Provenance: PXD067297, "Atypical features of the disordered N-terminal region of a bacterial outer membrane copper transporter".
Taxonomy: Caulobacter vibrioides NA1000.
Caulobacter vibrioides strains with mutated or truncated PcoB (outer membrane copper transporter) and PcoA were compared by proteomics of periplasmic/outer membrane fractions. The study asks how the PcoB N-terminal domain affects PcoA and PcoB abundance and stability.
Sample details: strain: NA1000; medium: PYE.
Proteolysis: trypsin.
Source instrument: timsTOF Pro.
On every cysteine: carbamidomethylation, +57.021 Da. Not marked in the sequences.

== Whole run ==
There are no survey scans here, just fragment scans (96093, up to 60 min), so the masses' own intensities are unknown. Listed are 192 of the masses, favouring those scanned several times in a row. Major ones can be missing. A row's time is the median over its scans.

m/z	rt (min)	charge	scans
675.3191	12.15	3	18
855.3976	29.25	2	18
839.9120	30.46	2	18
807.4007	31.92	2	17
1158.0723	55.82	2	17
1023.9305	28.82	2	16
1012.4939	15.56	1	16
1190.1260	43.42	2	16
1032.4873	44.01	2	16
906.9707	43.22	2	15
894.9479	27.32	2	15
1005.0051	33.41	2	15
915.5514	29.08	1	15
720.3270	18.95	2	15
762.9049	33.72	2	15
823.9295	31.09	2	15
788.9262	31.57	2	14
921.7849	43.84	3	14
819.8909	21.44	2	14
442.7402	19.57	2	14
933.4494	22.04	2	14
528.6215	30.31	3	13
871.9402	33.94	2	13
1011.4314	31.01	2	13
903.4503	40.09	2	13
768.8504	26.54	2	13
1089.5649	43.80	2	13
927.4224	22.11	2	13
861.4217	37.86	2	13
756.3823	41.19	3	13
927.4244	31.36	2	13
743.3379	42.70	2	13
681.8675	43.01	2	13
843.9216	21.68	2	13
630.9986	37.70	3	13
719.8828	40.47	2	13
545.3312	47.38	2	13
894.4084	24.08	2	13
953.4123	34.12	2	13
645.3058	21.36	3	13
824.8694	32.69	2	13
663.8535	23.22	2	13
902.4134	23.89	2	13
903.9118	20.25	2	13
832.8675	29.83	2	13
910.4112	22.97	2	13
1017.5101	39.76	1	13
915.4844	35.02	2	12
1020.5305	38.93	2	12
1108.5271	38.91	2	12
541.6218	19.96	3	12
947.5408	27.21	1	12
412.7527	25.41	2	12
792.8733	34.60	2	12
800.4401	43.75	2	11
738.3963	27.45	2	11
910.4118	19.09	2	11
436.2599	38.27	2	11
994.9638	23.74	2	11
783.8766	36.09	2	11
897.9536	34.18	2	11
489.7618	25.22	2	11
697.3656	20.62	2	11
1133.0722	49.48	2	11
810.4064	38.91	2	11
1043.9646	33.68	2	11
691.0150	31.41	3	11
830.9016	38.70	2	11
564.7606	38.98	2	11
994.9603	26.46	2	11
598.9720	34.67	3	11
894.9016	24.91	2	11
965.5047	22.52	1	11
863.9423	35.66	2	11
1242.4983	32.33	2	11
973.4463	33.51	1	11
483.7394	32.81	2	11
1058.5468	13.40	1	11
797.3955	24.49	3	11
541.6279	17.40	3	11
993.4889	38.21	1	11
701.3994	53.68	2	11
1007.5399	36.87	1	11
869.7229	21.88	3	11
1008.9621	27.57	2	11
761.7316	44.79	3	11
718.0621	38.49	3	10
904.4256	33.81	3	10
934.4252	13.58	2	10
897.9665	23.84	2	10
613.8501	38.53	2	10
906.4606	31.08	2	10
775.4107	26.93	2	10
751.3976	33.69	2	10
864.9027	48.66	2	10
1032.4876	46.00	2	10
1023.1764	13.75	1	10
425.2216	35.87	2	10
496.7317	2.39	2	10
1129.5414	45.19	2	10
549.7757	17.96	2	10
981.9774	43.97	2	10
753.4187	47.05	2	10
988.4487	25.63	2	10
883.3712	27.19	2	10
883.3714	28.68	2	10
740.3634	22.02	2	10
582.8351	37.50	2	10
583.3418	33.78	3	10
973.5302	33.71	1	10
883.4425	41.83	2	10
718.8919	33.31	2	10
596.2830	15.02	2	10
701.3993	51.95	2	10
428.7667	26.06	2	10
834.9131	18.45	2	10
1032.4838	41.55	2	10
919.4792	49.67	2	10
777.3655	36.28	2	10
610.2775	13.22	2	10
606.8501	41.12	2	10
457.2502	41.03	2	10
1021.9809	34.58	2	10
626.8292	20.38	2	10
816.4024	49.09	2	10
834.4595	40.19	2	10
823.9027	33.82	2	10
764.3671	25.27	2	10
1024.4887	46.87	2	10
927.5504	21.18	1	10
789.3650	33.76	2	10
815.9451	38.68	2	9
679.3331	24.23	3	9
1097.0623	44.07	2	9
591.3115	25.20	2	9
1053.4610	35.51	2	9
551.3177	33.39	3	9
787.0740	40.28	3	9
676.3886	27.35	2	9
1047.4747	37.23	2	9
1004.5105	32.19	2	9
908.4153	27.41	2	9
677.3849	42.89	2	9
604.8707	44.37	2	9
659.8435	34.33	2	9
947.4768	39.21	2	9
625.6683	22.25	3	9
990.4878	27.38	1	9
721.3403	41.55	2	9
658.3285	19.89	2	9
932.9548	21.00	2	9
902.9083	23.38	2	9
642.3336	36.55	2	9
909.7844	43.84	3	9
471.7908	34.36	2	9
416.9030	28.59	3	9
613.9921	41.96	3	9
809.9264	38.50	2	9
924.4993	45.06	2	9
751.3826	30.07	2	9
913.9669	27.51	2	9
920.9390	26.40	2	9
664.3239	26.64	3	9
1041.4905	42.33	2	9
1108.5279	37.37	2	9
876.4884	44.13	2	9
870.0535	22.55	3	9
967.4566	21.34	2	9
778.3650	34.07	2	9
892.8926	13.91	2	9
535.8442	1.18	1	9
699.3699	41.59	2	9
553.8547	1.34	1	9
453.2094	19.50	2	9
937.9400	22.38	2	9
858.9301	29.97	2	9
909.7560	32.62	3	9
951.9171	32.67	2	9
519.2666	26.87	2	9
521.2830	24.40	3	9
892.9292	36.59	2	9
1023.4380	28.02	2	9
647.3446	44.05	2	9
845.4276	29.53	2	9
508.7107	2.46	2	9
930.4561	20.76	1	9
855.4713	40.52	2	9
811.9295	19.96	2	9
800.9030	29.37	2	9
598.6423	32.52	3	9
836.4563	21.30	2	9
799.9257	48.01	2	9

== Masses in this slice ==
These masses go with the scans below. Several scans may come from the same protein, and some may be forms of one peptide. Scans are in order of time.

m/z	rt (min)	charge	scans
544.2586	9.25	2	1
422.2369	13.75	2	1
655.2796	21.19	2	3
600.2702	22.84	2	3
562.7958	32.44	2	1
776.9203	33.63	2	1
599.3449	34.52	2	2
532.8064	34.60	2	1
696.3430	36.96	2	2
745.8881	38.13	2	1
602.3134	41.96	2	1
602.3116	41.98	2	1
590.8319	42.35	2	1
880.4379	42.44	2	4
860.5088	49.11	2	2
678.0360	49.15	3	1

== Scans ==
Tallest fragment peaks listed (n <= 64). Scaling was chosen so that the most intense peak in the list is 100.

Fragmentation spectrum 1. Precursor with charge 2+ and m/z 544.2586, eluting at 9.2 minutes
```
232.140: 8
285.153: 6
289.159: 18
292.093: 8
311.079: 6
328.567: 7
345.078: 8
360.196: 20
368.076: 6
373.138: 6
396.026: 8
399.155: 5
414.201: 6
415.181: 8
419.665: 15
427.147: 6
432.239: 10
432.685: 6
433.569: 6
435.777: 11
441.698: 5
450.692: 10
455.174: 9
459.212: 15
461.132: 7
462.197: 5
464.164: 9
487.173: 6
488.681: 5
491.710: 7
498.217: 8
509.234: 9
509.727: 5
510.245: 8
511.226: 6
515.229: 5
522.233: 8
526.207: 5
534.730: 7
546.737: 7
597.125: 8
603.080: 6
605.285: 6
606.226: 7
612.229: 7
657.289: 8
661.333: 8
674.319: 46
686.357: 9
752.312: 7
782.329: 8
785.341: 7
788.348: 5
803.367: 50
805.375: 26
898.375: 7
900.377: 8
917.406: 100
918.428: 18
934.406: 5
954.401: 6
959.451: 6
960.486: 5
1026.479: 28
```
First choice: AVNEENAAGGR - secure
Peak assignments:
- y2+, 232.140
- b3+, 285.153
- y3+, 289.159
- y4+, 360.196
- int(NEE), 373.138
- b4+, 414.201
- y9-NH3++, 450.692
- y9++, 459.212
- b5-NH3+, 526.207
- b6+, 657.289
- y7+, 674.319
- b8-NH3+, 782.329
- y8-H2O+, 785.341
- y8+, 803.367
- y9-NH3+, 900.377
- y9+, 917.406

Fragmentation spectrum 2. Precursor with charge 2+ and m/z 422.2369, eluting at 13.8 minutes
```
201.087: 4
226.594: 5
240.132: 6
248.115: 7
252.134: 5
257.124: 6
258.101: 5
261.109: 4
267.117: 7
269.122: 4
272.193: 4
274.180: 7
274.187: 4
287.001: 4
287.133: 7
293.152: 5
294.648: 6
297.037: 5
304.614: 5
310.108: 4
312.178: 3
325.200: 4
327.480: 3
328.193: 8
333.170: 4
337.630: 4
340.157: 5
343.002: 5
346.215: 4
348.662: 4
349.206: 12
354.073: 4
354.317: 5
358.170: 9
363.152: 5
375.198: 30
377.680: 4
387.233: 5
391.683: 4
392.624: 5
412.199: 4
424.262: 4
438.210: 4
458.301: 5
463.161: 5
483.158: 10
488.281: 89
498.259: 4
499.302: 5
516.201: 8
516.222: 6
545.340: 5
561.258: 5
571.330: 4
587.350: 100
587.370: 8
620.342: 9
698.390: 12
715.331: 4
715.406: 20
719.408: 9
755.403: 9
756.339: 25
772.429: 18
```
First choice: AGQVLAER - secure
Peak assignments:
- int(AE), 201.087
- b3+, 257.124
- y2-NH3+, 287.133
- y6-H2O++, 349.206
- y3-NH3+, 358.170
- y3+, 375.198
- y4+, 488.281
- y5+, 587.350
- y6+, 715.406
- y7-NH3+, 755.403
- y7+, 772.429

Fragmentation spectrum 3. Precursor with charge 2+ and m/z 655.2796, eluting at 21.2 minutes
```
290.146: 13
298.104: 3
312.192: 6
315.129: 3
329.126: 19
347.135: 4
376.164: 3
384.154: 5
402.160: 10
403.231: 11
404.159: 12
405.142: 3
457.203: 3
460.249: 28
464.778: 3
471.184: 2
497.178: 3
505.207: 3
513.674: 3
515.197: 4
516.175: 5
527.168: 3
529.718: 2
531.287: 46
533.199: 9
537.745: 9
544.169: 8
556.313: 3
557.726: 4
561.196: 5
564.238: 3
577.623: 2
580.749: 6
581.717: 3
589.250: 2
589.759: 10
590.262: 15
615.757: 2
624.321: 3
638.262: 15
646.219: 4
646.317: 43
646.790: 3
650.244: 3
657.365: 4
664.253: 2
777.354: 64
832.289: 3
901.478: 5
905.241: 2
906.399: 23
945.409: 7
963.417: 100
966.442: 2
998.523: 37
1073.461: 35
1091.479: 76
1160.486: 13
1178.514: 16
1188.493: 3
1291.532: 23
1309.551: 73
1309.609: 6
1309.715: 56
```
First choice: MSQGEMDAGLDR - secure
Peak assignments:
- y2+, 290.146
- int(QGE), 315.129
- b3-H2O+, 329.126
- b3+, 347.135
- a4+, 376.164
- int(SQGE), 402.160
- y3+, 403.231
- b4+, 404.159
- y4+, 460.249
- a5+, 505.207
- b5-H2O+, 515.197
- b5-NH3+, 516.175
- y5+, 531.287
- b5+, 533.199
- y11-H2O++, 580.749
- y11++, 589.759
- y11++ isotope, 590.262
- y6+, 646.317
- b6+, 664.253
- y7+, 777.354
- b8-H2O+, 832.289
- y8+, 906.399
- y9-H2O+, 945.409
- y9+, 963.417
- y10-H2O+, 1073.461
- y10+, 1091.479
- y11-H2O+, 1160.486
- y11+, 1178.514
- parent+, 1309.551

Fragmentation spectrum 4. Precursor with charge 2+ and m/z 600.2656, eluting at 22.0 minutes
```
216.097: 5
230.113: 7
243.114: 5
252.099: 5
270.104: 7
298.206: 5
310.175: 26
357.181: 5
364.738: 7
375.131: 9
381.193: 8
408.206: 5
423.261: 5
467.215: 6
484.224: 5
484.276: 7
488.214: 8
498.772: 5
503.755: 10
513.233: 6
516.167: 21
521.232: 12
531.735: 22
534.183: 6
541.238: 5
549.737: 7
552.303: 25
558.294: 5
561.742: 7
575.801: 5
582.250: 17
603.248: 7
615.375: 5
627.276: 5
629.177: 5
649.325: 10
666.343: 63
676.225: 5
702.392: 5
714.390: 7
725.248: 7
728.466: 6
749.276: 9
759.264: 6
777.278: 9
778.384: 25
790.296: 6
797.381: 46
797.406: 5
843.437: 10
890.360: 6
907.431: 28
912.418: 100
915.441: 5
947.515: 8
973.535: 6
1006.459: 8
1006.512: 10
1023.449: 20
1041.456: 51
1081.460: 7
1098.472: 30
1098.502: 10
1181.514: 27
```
First choice: TGEDMNEIYK - secure
Peak assignments:
- b3-H2O+, 270.104
- y2+, 310.175
- int(MNE), 375.131
- y3+, 423.261
- int(MNEI), 488.214
- b5-H2O+, 516.167
- y8++, 521.232
- b5+, 534.183
- y9-NH3++, 541.238
- y9++, 549.737
- y4+, 552.303
- y5-NH3+, 649.325
- y5+, 666.343
- a7+, 749.276
- b7-H2O+, 759.264
- b7+, 777.278
- y6+, 797.381
- b8+, 890.360
- y7+, 912.418
- y8-H2O+, 1023.449
- y8+, 1041.456
- y9-NH3+, 1081.460
- y9+, 1098.472

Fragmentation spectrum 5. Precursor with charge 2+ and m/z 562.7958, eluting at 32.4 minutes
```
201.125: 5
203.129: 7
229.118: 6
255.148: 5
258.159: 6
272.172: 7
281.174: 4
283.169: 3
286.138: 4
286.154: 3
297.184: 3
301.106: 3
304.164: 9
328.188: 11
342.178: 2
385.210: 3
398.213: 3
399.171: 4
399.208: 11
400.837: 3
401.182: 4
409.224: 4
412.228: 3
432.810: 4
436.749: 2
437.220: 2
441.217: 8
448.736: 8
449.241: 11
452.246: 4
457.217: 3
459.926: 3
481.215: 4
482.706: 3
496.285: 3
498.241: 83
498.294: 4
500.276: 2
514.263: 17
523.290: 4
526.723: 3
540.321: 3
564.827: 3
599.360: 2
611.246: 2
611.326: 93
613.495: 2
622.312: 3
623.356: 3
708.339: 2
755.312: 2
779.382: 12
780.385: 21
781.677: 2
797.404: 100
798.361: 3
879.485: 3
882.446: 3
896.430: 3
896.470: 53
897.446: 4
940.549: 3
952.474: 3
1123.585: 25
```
First choice: DIVWLGHER - secure
Peak assignments:
- a2+, 201.125
- b2+, 229.118
- y2-H2O+, 286.154
- y2+, 304.164
- b3+, 328.188
- y6++, 399.208
- y3+, 441.217
- y7++, 448.736
- y4-NH3+, 481.215
- y8-H2O++, 496.285
- y4+, 498.241
- b4+, 514.263
- y5+, 611.326
- y6-H2O+, 779.382
- y6-NH3+, 780.385
- y6+, 797.404
- y7+, 896.470

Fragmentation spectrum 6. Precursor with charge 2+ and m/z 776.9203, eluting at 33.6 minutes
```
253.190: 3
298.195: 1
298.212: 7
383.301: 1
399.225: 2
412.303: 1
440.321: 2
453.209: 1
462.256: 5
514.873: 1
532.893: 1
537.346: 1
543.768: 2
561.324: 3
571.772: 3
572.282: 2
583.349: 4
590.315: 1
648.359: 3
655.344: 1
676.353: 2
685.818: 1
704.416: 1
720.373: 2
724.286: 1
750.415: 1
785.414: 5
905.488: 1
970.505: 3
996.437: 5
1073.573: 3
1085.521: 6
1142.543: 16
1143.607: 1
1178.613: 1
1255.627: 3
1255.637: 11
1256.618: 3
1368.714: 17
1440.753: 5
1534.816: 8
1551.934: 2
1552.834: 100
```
First choice: LALLGDGQHSVSLDK - secure
Peak assignments:
- b3+, 298.212
- int(LLGD), 399.225
- y4+, 462.256
- y5+, 561.324
- y11++, 571.772
- b6+, 583.349
- y6+, 648.359
- y13-NH3++, 676.353
- y14++, 720.373
- b8-H2O+, 750.415
- y7+, 785.414
- b9+, 905.488
- y9+, 970.505
- b11-H2O+, 1073.573
- y10+, 1085.521
- y11+, 1142.543
- b12+, 1178.613
- y12+, 1255.627
- y13+, 1368.714
- parent+, 1552.834

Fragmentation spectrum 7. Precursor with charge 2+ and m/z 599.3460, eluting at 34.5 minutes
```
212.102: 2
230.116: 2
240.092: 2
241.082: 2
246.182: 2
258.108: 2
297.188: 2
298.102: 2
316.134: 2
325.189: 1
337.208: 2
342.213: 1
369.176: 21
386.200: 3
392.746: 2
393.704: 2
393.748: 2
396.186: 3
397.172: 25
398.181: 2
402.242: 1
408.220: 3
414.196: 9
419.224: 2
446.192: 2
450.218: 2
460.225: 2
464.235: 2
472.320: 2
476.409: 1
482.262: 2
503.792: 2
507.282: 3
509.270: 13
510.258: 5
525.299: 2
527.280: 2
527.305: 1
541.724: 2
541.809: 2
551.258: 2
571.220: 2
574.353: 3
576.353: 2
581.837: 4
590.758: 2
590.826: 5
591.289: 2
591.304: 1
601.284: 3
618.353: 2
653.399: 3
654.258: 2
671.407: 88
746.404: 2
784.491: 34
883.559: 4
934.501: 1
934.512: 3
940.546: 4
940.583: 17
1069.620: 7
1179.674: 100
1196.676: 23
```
First choice: QEGVLPGGLTVK - secure
Peak assignments:
- int(PGG), 212.102
- a2+, 230.116
- b2-NH3+, 241.082
- y2+, 246.182
- b2+, 258.108
- b3-NH3+, 298.102
- int(LPGG), 325.189
- a4+, 386.200
- y8++, 392.746
- b4-H2O+, 396.186
- b4-NH3+, 397.172
- b4+, 414.196
- b5-H2O+, 509.270
- b5-NH3+, 510.258
- int(PGGLTV), 525.299
- b5+, 527.280
- y6+, 574.353
- parent-NH3++, 590.826
- y7-H2O+, 653.399
- y7+, 671.407
- y8+, 784.491
- y9+, 883.559
- b10-H2O+, 934.501
- y10+, 940.583
- y11+, 1069.620

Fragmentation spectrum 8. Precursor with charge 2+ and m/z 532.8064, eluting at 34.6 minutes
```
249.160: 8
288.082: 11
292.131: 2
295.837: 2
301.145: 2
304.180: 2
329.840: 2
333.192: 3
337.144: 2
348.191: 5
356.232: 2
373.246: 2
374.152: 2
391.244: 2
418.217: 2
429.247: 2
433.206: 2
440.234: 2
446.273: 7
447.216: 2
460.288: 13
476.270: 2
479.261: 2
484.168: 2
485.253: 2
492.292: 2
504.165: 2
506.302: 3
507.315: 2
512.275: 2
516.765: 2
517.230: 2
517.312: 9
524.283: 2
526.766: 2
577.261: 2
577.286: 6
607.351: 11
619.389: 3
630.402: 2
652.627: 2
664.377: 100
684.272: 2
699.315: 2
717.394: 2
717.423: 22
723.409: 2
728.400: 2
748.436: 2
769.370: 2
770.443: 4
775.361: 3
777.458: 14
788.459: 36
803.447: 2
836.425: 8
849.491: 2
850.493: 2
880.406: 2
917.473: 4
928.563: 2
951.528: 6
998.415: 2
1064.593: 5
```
First choice: LYASLALTGR - secure
Peak assignments:
- a2+, 249.160
- y3+, 333.192
- b3+, 348.191
- y4-NH3+, 429.247
- y4+, 446.273
- y9++, 476.270
- y5+, 517.312
- y6+, 630.402
- y7+, 717.423
- y8-H2O+, 770.443
- y8+, 788.459
- y9+, 951.528
Apparently also in the isolation window: DGDIGFSVVR (2+), giving b3+ 288.082, y4+ 460.288, y6+ 664.377, y7+ 777.458

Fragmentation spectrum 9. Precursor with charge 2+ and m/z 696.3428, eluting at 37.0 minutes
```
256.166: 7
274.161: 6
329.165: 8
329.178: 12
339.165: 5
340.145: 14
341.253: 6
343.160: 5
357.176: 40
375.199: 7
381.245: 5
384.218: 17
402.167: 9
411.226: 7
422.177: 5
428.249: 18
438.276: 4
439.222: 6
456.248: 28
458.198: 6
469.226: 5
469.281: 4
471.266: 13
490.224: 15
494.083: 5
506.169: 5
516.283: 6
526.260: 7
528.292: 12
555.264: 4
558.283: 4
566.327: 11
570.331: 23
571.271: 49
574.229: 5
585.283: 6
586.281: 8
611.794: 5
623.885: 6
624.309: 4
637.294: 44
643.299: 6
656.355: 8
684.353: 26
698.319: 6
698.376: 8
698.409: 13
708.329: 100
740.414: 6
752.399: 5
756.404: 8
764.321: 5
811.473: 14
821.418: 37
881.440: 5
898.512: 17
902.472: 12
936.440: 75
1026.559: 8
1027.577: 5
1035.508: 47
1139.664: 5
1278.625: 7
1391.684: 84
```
First choice: LGGEVDIAFDEAR - secure
Peak assignments:
- b4-H2O+, 339.165
- int(GGEV), 343.160
- b4+, 357.176
- y3+, 375.199
- a5+, 428.249
- b5+, 456.248
- y4+, 490.224
- b6+, 571.271
- y5+, 637.294
- b7+, 684.353
- y6+, 708.329
- y7+, 821.418
- y8+, 936.440
- y9+, 1035.508
- parent+, 1391.684

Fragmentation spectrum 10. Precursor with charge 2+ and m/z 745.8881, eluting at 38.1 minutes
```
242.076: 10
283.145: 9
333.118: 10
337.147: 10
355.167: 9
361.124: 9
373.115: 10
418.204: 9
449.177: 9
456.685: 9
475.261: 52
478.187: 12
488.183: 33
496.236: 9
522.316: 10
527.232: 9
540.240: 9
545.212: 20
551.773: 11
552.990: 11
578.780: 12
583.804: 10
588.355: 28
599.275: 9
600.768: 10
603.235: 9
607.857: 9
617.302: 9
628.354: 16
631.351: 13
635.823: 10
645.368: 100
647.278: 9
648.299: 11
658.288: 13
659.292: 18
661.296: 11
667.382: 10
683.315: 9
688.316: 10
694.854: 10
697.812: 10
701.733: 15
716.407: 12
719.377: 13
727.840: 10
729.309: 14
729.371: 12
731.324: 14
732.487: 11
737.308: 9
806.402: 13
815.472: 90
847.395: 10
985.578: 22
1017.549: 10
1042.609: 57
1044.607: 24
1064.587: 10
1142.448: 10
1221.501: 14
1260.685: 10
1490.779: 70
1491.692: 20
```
First choice: ETSMGGLAVGLSVNR - secure
Peak assignments:
- b4+, 449.177
- y4+, 475.261
- b5-H2O+, 488.183
- b6-H2O+, 545.212
- y5+, 588.355
- y6+, 645.368
- b7-H2O+, 658.288
- y8+, 815.472
- y10+, 985.578
- y11+, 1042.609
- y13+, 1260.685

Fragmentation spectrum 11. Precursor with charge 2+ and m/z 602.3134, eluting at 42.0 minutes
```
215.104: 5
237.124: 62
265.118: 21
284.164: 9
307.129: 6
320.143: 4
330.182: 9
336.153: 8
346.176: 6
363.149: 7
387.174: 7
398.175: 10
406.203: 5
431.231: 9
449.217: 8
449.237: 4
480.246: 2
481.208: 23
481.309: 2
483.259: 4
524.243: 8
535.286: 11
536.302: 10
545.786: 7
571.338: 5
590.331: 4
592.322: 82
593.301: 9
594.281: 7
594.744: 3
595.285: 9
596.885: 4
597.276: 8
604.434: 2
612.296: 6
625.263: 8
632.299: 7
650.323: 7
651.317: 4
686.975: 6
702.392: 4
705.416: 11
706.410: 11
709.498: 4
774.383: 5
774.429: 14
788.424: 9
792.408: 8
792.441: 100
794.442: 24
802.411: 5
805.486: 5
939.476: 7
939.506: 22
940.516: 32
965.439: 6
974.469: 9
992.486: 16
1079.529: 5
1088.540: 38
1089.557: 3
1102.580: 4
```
First choice: TYFSIGGGFVR - secure
Peak assignments:
- a2+, 237.124
- b2+, 265.118
- int(YFS), 398.175
- b4-H2O+, 481.208
- y6+, 592.322
- parent-H2O++, 593.301
- b5-H2O+, 594.281
- b5+, 612.296
- b6-H2O+, 651.317
- y7+, 705.416
- y8-H2O+, 774.429
- y8+, 792.441
- y9+, 939.506
- y10+, 1102.580

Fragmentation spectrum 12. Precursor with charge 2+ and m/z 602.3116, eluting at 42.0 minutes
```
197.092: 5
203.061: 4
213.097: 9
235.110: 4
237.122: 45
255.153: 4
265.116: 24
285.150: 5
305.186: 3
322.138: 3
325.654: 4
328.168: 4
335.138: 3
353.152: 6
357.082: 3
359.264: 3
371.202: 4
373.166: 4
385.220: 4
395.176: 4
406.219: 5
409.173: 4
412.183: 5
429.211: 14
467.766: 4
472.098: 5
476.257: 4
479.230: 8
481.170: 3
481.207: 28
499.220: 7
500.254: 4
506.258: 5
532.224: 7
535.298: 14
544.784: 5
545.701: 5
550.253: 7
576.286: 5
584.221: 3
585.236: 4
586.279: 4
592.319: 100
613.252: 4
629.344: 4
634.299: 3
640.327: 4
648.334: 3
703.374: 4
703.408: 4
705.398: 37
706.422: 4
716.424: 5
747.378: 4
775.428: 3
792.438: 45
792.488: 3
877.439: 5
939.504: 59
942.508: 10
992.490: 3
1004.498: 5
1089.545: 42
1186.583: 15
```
The same precursor as scan 11 and at about the same time. The peaks in common include that scan's b2+, y6+, y8+ and y9+.
First choice: TYFSIGGGFVR - secure
Peak assignments:
- a2+, 237.122
- b2+, 265.116
- b3+, 412.183
- b4-H2O+, 481.207
- b4+, 499.220
- y5+, 535.298
- y6+, 592.319
- y7+, 705.398
- y8+, 792.438
- y9+, 939.504

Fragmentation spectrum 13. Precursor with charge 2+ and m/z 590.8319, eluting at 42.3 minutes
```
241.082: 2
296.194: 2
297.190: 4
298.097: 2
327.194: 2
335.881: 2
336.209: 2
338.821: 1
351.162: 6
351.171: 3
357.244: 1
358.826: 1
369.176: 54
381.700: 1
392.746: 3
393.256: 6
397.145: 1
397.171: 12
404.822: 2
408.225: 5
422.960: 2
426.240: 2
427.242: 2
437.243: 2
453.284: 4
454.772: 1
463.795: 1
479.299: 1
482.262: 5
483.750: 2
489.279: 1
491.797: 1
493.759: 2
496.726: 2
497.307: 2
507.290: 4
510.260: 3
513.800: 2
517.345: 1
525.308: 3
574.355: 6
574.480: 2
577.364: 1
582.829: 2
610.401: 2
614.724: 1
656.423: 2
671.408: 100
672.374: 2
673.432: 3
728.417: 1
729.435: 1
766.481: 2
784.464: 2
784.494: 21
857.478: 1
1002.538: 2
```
Against scan 7, this peptide measures about 17.03 Da lighter. Shared peaks include that scan's y6+, y7+, y8+ and y8++. Moved by the same mass: that scan's b2+ to 241.082, b4+ to 397.171, b5+ to 510.260.
First choice: (-17.03)-QEGVLPGGLTVK - probable
Peak assignments:
- b2+, 241.082
- y7++, 336.209
- a4+, 369.176
- y8++, 392.746
- b4+, 397.171
- a5+, 482.262
- b5+, 510.260
- y6+, 574.355
- y7+, 671.408
- y8-H2O+, 766.481
- y8+, 784.494

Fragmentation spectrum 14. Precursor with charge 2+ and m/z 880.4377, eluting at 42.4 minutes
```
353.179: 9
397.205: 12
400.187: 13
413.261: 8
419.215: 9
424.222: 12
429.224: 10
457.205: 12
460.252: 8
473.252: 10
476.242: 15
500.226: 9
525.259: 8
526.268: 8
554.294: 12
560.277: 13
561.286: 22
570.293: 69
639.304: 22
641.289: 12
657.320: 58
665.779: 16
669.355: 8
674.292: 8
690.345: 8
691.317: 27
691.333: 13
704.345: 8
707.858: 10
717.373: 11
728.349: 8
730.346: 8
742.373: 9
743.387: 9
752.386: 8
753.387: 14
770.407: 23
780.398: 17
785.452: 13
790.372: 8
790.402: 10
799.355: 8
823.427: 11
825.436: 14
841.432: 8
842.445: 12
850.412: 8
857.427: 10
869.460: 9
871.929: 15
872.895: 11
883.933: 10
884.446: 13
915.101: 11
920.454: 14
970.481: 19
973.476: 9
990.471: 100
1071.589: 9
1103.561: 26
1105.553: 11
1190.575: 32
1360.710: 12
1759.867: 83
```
First choice: AEQAGLSIAEVMAANER - secure
Peak assignments:
- b4+, 400.187
- b5+, 457.205
- y5+, 560.277
- b6+, 570.293
- b7-H2O+, 639.304
- b7+, 657.320
- y6-NH3+, 674.292
- y6+, 691.317
- y14-NH3++, 707.858
- b8-H2O+, 752.386
- b8-NH3+, 753.387
- b8+, 770.407
- y15++, 780.398
- y7+, 790.402
- b9-H2O+, 823.427
- b9+, 841.432
- parent-NH3++, 871.929
- b10+, 970.481
- y9+, 990.471
- y10+, 1103.561
- y11+, 1190.575
- y13+, 1360.710
- parent+, 1759.867

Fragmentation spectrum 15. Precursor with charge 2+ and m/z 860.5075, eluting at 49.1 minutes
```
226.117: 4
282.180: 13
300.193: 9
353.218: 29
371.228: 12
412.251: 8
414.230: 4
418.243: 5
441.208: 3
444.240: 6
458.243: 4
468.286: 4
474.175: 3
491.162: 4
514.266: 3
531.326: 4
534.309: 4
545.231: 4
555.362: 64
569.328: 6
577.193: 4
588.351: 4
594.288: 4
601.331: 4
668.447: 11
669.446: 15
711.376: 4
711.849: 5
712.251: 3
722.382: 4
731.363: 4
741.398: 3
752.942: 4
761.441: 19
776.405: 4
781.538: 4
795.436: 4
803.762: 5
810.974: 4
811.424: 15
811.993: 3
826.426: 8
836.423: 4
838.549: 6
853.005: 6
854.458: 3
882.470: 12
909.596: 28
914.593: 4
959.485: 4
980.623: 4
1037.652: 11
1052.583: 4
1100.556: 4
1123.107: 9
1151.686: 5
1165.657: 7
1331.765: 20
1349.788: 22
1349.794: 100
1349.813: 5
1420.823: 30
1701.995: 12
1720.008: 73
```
First choice: VVTAPTNGAAGLIPAVLR - secure
Peak assignments:
- b3-H2O+, 282.180
- b3+, 300.193
- b4-H2O+, 353.218
- b4+, 371.228
- int(PTNGA), 441.208
- b5+, 468.286
- y5+, 555.362
- b6+, 569.328
- y6+, 668.447
- b8-H2O+, 722.382
- y16++, 761.441
- y7+, 781.538
- y17++, 810.974
- b9+, 811.424
- y8+, 838.549
- b10+, 882.470
- y9+, 909.596
- y10+, 980.623
- y11+, 1037.652
- b12+, 1052.583
- y12+, 1151.686
- b13+, 1165.657
- y14-H2O+, 1331.765
- y14+, 1349.788
- y15+, 1420.823
- parent+, 1720.008

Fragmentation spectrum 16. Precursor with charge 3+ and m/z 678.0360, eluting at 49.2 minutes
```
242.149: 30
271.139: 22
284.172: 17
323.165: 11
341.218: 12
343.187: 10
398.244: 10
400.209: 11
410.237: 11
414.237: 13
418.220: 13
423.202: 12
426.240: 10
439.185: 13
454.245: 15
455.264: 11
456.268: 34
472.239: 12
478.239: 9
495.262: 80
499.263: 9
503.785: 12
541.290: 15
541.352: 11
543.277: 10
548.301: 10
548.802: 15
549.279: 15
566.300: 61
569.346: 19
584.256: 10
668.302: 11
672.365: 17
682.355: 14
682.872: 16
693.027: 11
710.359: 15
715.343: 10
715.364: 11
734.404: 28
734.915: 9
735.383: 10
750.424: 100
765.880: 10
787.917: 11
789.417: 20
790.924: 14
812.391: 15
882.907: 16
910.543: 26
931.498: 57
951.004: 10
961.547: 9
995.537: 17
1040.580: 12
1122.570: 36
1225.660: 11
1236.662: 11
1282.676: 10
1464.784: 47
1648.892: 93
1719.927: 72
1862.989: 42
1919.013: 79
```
First choice: IGAAAAITQLEGWAIAPNHK - secure
Peak assignments:
- b3+, 242.149
- int(GAAA), 271.139
- y2+, 284.172
- int(AITQ), 414.237
- b6+, 455.264
- int(TQLE), 472.239
- y4-NH3+, 478.239
- y4+, 495.262
- y5-NH3+, 549.279
- y5+, 566.300
- parent-NH3+++, 672.365
- y12++, 682.355
- y7+, 750.424
- y14++, 789.417
- b10+, 910.543
- y18++, 931.498
- y19-H2O++, 951.004
- y10+, 1122.570
- b13+, 1282.676
- y13+, 1464.784
- y15+, 1648.892
- y16+, 1719.927
- y19+, 1919.013

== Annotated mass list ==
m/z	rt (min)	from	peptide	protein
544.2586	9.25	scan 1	AVNEENAAGGR	L-serine dehydratase (A0A0H3CB11)
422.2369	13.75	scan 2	AGQVLAER	L-serine dehydratase (A0A0H3CB11)
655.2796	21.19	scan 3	MSQGEMDAGLDR	L-serine dehydratase (A0A0H3CB11)
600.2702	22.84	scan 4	TGEDMNEIYK	L-serine dehydratase (A0A0H3CB11)
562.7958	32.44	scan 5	DIVWLGHER	L-serine dehydratase (A0A0H3CB11)
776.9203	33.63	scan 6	LALLGDGQHSVSLDK	L-serine dehydratase (A0A0H3CB11)
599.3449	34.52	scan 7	QEGVLPGGLTVK	L-serine dehydratase (A0A0H3CB11)
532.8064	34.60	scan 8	LYASLALTGR	L-serine dehydratase (A0A0H3CB11)
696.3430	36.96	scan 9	LGGEVDIAFDEAR	L-serine dehydratase (A0A0H3CB11)
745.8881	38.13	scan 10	ETSMGGLAVGLSVNR	L-serine dehydratase (A0A0H3CB11)
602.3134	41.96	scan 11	TYFSIGGGFVR	L-serine dehydratase (A0A0H3CB11)
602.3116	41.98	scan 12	TYFSIGGGFVR	L-serine dehydratase (A0A0H3CB11)
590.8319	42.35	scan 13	(-17.03)-QEGVLPGGLTVK	L-serine dehydratase (A0A0H3CB11)
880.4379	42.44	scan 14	AEQAGLSIAEVMAANER	L-serine dehydratase (A0A0H3CB11)
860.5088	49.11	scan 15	VVTAPTNGAAGLIPAVLR	L-serine dehydratase (A0A0H3CB11)
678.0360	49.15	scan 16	IGAAAAITQLEGWAIAPNHK	CCNA_00245

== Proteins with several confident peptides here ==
- Scans 1, 2, 3, 4, 5, 6, 7, 8, 9, 10, 11, 12, 13, 14 and 15: 13 peptides of L-serine dehydratase (CCNA_03206, A0A0H3CB11). These scans cover residues 50-59, 99-120, 136-154, 185-201, 204-215, 230-241, 275-303, 413-427 and 435-459 of its 462 residues.